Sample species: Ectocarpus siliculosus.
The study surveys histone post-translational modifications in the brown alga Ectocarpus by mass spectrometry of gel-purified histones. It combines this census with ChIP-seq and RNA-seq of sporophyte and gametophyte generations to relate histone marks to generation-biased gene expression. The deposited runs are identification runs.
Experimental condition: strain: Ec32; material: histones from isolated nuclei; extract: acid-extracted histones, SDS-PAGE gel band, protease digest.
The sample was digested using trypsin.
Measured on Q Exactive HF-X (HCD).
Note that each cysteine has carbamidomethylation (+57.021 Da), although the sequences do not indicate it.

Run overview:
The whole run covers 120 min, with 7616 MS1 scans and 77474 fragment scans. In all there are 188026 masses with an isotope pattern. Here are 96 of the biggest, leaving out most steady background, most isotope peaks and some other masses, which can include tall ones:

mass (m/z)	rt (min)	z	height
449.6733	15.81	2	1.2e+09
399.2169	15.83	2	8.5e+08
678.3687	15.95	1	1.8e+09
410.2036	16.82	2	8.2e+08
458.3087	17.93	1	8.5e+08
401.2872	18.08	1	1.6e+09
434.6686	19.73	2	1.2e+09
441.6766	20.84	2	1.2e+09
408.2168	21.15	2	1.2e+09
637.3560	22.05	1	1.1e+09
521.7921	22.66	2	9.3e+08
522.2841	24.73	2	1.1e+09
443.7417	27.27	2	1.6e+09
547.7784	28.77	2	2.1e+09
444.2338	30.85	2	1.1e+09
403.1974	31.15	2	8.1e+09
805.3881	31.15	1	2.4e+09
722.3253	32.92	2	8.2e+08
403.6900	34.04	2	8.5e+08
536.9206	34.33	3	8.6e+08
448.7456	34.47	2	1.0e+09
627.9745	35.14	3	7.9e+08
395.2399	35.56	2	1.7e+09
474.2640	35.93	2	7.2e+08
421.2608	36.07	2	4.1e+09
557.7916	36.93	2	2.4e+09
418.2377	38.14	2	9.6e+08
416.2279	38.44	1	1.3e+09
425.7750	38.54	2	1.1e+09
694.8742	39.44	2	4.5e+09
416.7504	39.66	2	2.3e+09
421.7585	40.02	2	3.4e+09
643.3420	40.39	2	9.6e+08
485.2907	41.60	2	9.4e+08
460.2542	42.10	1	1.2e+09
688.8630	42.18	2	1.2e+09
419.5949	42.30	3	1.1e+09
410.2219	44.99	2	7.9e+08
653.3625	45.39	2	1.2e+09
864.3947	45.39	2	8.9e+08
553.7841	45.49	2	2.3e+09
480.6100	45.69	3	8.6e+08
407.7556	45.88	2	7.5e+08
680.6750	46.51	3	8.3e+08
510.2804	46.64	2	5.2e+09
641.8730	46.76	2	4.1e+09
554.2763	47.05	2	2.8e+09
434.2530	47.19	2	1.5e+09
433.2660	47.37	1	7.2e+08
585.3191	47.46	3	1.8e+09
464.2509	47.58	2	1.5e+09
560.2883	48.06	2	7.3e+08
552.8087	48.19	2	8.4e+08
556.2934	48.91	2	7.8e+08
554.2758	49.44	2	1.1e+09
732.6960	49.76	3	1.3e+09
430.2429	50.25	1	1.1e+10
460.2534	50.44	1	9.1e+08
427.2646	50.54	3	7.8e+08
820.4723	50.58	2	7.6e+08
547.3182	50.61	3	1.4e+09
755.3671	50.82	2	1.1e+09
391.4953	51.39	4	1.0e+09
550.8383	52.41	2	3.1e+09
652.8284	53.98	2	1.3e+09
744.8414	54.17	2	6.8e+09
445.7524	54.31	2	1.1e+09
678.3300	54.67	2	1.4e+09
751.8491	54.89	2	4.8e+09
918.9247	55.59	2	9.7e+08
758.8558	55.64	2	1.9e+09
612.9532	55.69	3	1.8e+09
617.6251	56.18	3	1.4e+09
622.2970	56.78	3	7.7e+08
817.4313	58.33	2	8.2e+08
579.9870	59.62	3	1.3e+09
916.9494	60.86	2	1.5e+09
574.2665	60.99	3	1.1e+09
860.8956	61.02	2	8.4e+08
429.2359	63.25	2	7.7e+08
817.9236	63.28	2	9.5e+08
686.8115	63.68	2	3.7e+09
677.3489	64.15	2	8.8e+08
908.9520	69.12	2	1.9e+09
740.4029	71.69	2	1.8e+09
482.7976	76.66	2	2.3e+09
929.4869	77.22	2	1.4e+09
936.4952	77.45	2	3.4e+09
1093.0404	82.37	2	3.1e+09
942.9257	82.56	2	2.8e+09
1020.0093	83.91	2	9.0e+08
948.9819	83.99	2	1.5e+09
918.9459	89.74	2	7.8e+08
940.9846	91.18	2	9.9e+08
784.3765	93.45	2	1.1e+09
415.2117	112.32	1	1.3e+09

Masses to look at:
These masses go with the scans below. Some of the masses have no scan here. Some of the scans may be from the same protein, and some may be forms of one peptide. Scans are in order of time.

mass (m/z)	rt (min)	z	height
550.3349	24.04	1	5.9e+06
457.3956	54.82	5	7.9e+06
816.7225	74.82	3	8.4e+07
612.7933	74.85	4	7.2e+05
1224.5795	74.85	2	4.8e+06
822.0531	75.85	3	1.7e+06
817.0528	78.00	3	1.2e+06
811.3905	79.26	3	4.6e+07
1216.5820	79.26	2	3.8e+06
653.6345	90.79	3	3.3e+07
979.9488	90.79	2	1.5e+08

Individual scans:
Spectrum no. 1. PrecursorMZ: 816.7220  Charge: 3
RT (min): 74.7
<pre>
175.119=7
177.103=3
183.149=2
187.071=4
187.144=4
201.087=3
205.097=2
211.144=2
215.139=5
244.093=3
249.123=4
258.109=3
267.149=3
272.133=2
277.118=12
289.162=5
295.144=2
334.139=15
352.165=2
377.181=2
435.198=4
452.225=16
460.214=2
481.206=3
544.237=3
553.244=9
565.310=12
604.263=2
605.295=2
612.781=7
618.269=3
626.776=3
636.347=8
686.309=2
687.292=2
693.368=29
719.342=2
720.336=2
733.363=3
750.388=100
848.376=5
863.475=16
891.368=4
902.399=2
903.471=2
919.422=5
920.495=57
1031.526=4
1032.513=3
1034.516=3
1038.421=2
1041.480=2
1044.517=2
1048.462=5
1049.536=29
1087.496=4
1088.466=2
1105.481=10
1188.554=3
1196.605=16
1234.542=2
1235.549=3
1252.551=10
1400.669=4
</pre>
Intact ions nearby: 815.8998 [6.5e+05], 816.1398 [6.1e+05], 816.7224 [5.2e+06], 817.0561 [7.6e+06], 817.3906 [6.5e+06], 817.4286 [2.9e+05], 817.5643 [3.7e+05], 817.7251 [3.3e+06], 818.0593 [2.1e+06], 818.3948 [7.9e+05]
Candidate sequences: {"LTM(ox)KDNEAEGFFEGLGGAIYNR": "99%"}
From: Asn/thr-rich large protein family protein (Esi_0024_0055, D8LJ44)
Peak identities:
- 175.12: y1+
- 177.10: int(GF-CO)
- 187.07: int(EG)
- 187.14: a2+
- 201.09: int(EA)
- 205.10: int(GF)
- 215.14: b2+
- 244.09: int(NE)
- 249.12: int(FE-CO)
- 258.11: int(AEG)
- 267.15: int(FF-CO)
- 272.13: y2-NH3+
- 277.12: int(FE)
- 289.16: y2+
- 295.14: int(FF)
- 334.14: int(EGF)
- 352.17: int(GFF)
- 435.20: y3-NH3+
- 452.23: y3+
- 460.21: b8++
- 481.21: int(EGFF)
- 544.24: b10-H2O++
- 553.24: b10++
- 565.31: y4+
- 605.30: b5+
- 618.27: b11-NH3++
- 626.78: b11++
- 636.35: y5+
- 693.37: y6+
- 719.34: b6+
- 733.36: y7-NH3+
- 750.39: y7+
- 848.38: b7+
- 863.48: y8+
- 902.40: b8-NH3+
- 903.47: y9-NH3+
- 919.42: b8+
- 920.50: y9+
- 1031.53: y10-H2O+
- 1032.51: y10-NH3+
- 1041.48: b10-CH4SO+
- 1048.46: b9+
- 1049.54: y10+
- 1088.47: b10-NH3+
- 1105.48: b10+
- 1188.55: b11-CH4SO+
- 1196.61: y11+
- 1234.54: b11-H2O+
- 1235.55: b11-H2O+ isotope
- 1252.55: b11+

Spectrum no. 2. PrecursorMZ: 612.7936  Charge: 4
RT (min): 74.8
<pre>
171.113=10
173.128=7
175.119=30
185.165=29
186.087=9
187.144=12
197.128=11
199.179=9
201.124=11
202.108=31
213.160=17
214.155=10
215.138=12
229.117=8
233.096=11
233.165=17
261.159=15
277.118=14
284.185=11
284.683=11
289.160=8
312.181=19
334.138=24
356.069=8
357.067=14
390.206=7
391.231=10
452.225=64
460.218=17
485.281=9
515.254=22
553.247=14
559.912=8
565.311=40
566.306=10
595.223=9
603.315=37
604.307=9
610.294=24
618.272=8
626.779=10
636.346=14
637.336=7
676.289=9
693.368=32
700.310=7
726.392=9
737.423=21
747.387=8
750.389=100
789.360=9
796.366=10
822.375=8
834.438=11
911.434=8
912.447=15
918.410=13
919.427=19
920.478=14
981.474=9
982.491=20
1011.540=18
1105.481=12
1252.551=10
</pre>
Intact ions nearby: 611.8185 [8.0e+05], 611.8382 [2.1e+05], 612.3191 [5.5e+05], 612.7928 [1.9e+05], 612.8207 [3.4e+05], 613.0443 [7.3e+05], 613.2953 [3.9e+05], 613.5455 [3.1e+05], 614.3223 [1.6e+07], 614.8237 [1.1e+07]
The same neutral mass as scan 1, in a different charge state and at about the same time. Recurring here: scan 1's b11++, y1+, y2+, y3+, y4+, y5+, y6+ and y7+.
Candidate sequences: {"LTM(ox)KDNEAEGFFEGLGGAIYNR": "99%"}
From: Asn/thr-rich large protein family protein (Esi_0024_0055, D8LJ44)
Peak identities:
- 171.11: int(GL)
- 175.12: y1+
- 186.09: int(GGA)
- 187.14: a2+
- 197.13: b2-H2O+
- 215.14: b2+
- 277.12: int(FE)
- 289.16: y2+
- 334.14: int(EGF)
- 452.23: y3+
- 460.22: b8++
- 553.25: b10++
- 565.31: y4+
- 618.27: b11-NH3++
- 626.78: b11++
- 636.35: y5+
- 693.37: y6+
- 700.31: b12++
- 750.39: y7+
- 919.43: b8+
- 1105.48: b10+
- 1252.55: b11+

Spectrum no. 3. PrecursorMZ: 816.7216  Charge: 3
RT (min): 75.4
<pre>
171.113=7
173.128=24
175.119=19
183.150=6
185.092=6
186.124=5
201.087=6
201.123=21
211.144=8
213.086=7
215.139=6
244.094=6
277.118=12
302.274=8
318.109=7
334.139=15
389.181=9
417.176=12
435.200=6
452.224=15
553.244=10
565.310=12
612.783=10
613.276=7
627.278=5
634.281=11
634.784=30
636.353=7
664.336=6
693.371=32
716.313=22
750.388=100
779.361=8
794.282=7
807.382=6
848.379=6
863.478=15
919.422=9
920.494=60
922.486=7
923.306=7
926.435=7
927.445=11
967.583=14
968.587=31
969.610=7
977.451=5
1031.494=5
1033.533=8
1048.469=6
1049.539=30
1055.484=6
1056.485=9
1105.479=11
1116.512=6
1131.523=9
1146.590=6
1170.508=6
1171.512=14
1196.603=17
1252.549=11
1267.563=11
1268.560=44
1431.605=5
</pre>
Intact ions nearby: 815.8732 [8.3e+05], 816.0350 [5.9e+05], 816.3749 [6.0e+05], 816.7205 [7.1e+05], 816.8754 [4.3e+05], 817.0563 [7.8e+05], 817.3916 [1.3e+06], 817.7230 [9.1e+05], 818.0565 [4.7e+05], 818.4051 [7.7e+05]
The same precursor as scan 1. Shared peaks include that scan's y4+, y5+, y6+, y7+, y8+, y9+, y10+ and y11+.
Candidate sequences: {"LTM(ox)KDNEAEGFFEGLGGAIYNR": "99%"}
From: Asn/thr-rich large protein family protein (Esi_0024_0055, D8LJ44)
Peak identities:
- 171.11: int(GL)
- 175.12: y1+
- 201.09: int(EA)
- 215.14: b2+
- 244.09: int(NE)
- 277.12: int(FE)
- 334.14: int(EGF)
- 435.20: y3-NH3+
- 452.22: y3+
- 553.24: b10++
- 565.31: y4+
- 636.35: y5+
- 693.37: y6+
- 750.39: y7+
- 848.38: b7+
- 863.48: y8+
- 919.42: b8+
- 920.49: y9+
- 1048.47: b9+
- 1049.54: y10+
- 1105.48: b10+
- 1196.60: y11+
- 1252.55: b11+

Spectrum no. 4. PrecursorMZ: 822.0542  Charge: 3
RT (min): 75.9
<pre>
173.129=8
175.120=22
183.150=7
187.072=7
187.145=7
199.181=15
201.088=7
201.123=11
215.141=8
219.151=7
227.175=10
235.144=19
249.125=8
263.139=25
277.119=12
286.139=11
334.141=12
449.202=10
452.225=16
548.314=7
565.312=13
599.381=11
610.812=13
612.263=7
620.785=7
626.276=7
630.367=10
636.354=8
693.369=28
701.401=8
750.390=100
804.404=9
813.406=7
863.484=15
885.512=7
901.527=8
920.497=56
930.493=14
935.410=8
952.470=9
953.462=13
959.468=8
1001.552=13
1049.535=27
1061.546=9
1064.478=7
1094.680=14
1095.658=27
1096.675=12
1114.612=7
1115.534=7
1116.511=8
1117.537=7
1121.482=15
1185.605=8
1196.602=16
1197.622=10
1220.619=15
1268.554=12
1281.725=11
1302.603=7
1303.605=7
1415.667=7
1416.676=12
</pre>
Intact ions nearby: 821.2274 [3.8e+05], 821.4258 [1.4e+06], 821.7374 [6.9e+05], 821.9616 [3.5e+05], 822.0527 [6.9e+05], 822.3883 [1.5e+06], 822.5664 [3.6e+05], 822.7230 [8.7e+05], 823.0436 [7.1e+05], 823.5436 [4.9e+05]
Compared with scan 2, the neutral mass is about 16.00 Da heavier. Recurring here: scan 2's b2+, y1+, y3+, y4+, y5+, y6+ and y7+. Moved by the same mass: that scan's b8+ to 935.41, b10+ to 1121.48, b11+ to 1268.55.
Candidate sequences: {"LTM(diox)KDNEAEGFFEGLGGAIYNR": "80%"}
From: Asn/thr-rich large protein family protein (Esi_0024_0055, D8LJ44), if the peptide is right
Peak identities:
- 175.12: y1+
- 187.07: int(EG)
- 187.15: a2+
- 201.09: int(EA)
- 215.14: b2+
- 249.13: int(FE-CO)
- 277.12: int(FE)
- 334.14: int(EGF)
- 452.23: y3+
- 565.31: y4+
- 626.28: b11-NH3++
- 636.35: y5+
- 693.37: y6+
- 750.39: y7+
- 863.48: y8+
- 920.50: y9+
- 935.41: b8+
- 1049.54: y10+
- 1064.48: b9+
- 1116.51: y20-H2O++
- 1121.48: b10+
- 1196.60: y11+
- 1268.55: b11+

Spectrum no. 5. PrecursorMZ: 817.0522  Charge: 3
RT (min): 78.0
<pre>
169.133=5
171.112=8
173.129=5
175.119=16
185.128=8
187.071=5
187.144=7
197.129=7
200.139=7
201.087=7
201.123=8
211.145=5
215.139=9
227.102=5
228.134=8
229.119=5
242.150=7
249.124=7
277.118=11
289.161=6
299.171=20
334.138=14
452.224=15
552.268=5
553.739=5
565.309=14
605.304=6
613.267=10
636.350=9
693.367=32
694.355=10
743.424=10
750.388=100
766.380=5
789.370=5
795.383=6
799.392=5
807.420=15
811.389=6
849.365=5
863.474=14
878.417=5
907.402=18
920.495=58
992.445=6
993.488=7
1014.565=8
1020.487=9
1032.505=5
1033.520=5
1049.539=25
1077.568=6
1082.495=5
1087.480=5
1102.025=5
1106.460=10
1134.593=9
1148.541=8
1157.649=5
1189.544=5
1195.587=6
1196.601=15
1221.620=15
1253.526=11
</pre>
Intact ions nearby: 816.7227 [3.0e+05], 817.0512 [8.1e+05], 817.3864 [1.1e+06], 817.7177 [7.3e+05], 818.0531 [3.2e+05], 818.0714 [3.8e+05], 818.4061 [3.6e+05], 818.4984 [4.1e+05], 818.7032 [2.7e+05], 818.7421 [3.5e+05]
Against scan 2, the neutral mass is about 0.99 Da heavier. The peaks in common include that scan's b2+, y1+, y2+, y3+, y4+, y5+, y6+ and y7+. Shifted by that mass, divided by the ion's charge: that scan's b10+ to 1106.46, b10++ to 553.74, b11+ to 1253.53.
Candidate sequences: {"LTM(ox)KDN(deam)EAEGFFEGLGGAIYNR": "95%"}
From: Asn/thr-rich large protein family protein (Esi_0024_0055, D8LJ44)
Peak identities:
- 171.11: int(GL)
- 175.12: y1+
- 185.13: int(AI)
- 187.07: int(EG)
- 187.14: a2+
- 197.13: b2-H2O+
- 201.09: int(EA)
- 215.14: b2+
- 228.13: int(GLG)
- 242.15: int(GAI)
- 249.12: int(FE-CO)
- 277.12: int(FE)
- 289.16: y2+
- 299.17: int(LGGA)
- 334.14: int(EGF)
- 452.22: y3+
- 553.74: b10++
- 565.31: y4+
- 605.30: b5+
- 636.35: y5+
- 693.37: y6+
- 750.39: y7+
- 849.37: b7+
- 863.47: y8+
- 907.40: b17++
- 920.50: y9+
- 1032.51: y10-NH3+
- 1049.54: y10+
- 1106.46: b10+
- 1189.54: b11-CH4SO+
- 1196.60: y11+
- 1253.53: b11+

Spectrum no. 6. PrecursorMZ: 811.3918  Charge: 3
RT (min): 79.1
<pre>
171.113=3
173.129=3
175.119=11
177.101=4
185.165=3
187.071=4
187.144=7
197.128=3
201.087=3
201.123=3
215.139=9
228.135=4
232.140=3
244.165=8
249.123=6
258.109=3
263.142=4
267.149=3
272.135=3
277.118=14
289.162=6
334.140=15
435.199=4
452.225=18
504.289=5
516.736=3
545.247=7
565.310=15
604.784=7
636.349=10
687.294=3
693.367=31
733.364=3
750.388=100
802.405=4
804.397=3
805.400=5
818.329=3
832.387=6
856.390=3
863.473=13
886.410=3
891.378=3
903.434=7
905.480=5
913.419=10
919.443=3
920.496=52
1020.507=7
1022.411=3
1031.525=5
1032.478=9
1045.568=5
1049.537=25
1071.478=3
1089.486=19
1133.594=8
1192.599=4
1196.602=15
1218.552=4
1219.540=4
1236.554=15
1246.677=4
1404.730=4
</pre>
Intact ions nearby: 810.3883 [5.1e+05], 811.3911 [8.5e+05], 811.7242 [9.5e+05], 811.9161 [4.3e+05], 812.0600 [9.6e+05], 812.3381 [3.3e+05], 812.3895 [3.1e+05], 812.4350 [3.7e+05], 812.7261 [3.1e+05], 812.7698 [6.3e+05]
Compared with scan 3, this peptide measures about 15.99 Da lighter. Shared peaks include that scan's y4+, y5+, y6+, y7+, y8+, y9+, y10+ and y11+. Shifted by that mass, divided by the ion's charge: that scan's b7+ to 832.39, b10+ to 1089.49, b10++ to 545.25, b11+ to 1236.55.
Candidate sequences: {"LTMKDNEAEGFFEGLGGAIYNR": "99%"}
From: Asn/thr-rich large protein family protein (Esi_0024_0055, D8LJ44)
Peak identities:
- 171.11: int(GL)
- 175.12: y1+
- 187.07: int(EG)
- 187.14: a2+
- 197.13: b2-H2O+
- 201.09: int(EA)
- 215.14: b2+
- 228.14: int(GLG)
- 249.12: int(FE-CO)
- 258.11: int(AEG)
- 272.14: y2-NH3+
- 277.12: int(FE)
- 289.16: y2+
- 334.14: int(EGF)
- 435.20: y3-NH3+
- 452.23: y3+
- 516.74: b9++
- 545.25: b10++
- 565.31: y4+
- 636.35: y5+
- 693.37: y6+
- 733.36: y7-NH3+
- 750.39: y7+
- 832.39: b7+
- 863.47: y8+
- 920.50: y9+
- 1031.53: y10-H2O+
- 1049.54: y10+
- 1071.48: b10-H2O+
- 1089.49: b10+
- 1196.60: y11+
- 1218.55: b11-H2O+
- 1236.55: b11+

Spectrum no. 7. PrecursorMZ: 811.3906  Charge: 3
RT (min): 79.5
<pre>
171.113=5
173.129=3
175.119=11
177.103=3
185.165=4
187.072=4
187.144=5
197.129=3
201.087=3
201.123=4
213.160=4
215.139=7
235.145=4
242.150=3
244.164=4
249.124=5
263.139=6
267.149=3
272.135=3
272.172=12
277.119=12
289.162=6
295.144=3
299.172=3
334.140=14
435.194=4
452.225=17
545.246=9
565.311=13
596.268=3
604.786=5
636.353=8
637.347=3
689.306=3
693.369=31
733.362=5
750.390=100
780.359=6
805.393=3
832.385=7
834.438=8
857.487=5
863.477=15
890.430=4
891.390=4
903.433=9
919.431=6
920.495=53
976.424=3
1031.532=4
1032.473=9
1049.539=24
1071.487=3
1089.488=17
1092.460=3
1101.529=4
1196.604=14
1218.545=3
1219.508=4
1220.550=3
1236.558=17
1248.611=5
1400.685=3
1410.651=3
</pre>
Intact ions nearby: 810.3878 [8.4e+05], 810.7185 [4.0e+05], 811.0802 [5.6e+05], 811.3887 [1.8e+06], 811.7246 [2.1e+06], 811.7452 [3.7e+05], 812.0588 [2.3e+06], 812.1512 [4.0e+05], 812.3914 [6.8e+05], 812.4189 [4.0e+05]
The same precursor as scan 6 and at about the same time. The peaks in common include scan 6's y4+, y5+, y6+, y7+, y8+, y9+, y10+ and y11+.
Candidate sequences: {"LTMKDNEAEGFFEGLGGAIYNR": "99%"}
From: Asn/thr-rich large protein family protein (Esi_0024_0055, D8LJ44)
Peak identities:
- 171.11: int(GL)
- 175.12: y1+
- 187.07: int(EG)
- 187.14: a2+
- 197.13: b2-H2O+
- 201.09: int(EA)
- 215.14: b2+
- 242.15: int(GAI)
- 249.12: int(FE-CO)
- 267.15: int(FF-CO)
- 272.14: y2-NH3+
- 277.12: int(FE)
- 289.16: y2+
- 295.14: int(FF)
- 299.17: int(LGGA)
- 334.14: int(EGF)
- 435.19: y3-NH3+
- 452.23: y3+
- 545.25: b10++
- 565.31: y4+
- 636.35: y5+
- 693.37: y6+
- 733.36: y7-NH3+
- 750.39: y7+
- 805.39: precursor-H2O+++
- 832.39: b7+
- 863.48: y8+
- 903.43: b8+
- 920.50: y9+
- 1031.53: y10-H2O+
- 1032.47: b9+
- 1049.54: y10+
- 1071.49: b10-H2O+
- 1089.49: b10+
- 1196.60: y11+
- 1218.55: b11-H2O+
- 1236.56: b11+
- 1400.69: y13+

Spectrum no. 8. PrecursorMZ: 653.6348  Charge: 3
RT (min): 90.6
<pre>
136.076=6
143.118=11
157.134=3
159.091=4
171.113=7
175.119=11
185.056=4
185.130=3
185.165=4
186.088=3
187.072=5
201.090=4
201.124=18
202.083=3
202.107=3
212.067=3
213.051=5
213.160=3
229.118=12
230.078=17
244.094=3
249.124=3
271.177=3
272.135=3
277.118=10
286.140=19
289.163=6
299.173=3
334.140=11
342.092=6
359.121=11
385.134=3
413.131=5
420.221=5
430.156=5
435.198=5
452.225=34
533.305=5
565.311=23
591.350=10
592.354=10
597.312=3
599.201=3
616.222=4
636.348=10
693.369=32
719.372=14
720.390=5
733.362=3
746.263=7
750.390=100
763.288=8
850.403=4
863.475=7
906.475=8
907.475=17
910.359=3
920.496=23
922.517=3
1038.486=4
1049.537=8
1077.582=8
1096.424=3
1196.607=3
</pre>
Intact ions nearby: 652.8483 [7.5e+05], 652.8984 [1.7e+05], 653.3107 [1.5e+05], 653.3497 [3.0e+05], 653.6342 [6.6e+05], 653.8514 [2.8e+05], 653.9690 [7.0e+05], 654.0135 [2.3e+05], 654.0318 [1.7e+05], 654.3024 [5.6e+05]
Compared with scan 7, the neutral mass is about 473.27 Da lighter. The peaks in common include scan 7's y4+, y5+, y6+, y7+, y8+, y9+, y10+ and y11+. Moved by the same mass: that scan's b7+ to 359.12 (b3+ here), b8+ to 430.16 (b4+ here), b10+ to 616.22 (b6+ here), b11+ to 763.29 (b7+ here).
Candidate sequences: {"DNEAEGFFEGLGGAIYNR": "99%"}
From: Asn/thr-rich large protein family protein (Esi_0024_0055, D8LJ44)
Peak identities:
- 136.08: imm(Y)
- 143.12: int(GL-CO)
- 157.13: int(AI-CO)
- 171.11: int(GL)
- 175.12: y1+
- 185.13: int(AI)
- 186.09: int(GGA)
- 187.07: int(EG)
- 202.08: a2+
- 212.07: b2-H2O+
- 213.05: b2-NH3+
- 230.08: b2+
- 244.09: int(NE)
- 249.12: int(FE-CO)
- 272.14: y2-NH3+
- 277.12: int(FE)
- 289.16: y2+
- 299.17: int(LGGA)
- 334.14: int(EGF)
- 342.09: b3-NH3+
- 359.12: b3+
- 413.13: b4-NH3+
- 430.16: b4+
- 435.20: y3-NH3+
- 452.23: y3+
- 565.31: y4+
- 599.20: b6-NH3+
- 616.22: b6+
- 636.35: y5+
- 693.37: y6+
- 733.36: y7-NH3+
- 746.26: b7-NH3+
- 750.39: y7+
- 763.29: b7+
- 863.48: y8+
- 910.36: b8+
- 920.50: y9+
- 1049.54: y10+
- 1096.42: b10+
- 1196.61: y11+
Probably co-isolated: DLGIWEPFTVK, charge 2, m/z 652.85; its peaks: b2+ 229.12, b3+ 286.14, y5+ 591.35, y6+ 720.39, y7+ 906.48

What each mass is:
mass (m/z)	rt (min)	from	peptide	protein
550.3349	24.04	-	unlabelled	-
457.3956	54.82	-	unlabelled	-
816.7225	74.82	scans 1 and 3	LTM(ox)KDNEAEGFFEGLGGAIYNR	Asn/thr-rich large protein family protein (D8LJ44)
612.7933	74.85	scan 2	LTM(ox)KDNEAEGFFEGLGGAIYNR	Asn/thr-rich large protein family protein (D8LJ44)
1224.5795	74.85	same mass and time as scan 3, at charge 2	LTM(ox)KDNEAEGFFEGLGGAIYNR	Asn/thr-rich large protein family protein (D8LJ44)
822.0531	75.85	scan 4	LTM(diox)KDNEAEGFFEGLGGAIYNR (uncertain)	Asn/thr-rich large protein family protein (D8LJ44), if the peptide is right
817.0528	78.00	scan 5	LTM(ox)KDN(deam)EAEGFFEGLGGAIYNR	Asn/thr-rich large protein family protein (D8LJ44)
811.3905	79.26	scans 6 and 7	LTMKDNEAEGFFEGLGGAIYNR	Asn/thr-rich large protein family protein (D8LJ44)
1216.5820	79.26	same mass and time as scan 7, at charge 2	LTMKDNEAEGFFEGLGGAIYNR	Asn/thr-rich large protein family protein (D8LJ44)
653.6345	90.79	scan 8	DNEAEGFFEGLGGAIYNR	Asn/thr-rich large protein family protein (D8LJ44)
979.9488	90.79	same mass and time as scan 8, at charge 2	DNEAEGFFEGLGGAIYNR	Asn/thr-rich large protein family protein (D8LJ44)

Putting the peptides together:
- Scans 1, 2, 3, 5, 6, 7 and 8: 2 peptides of Asn/thr-rich large protein family protein (Esi_0024_0055, D8LJ44). These scans cover residues 204-225 of its 381 residues. Scan 4 may belong here too.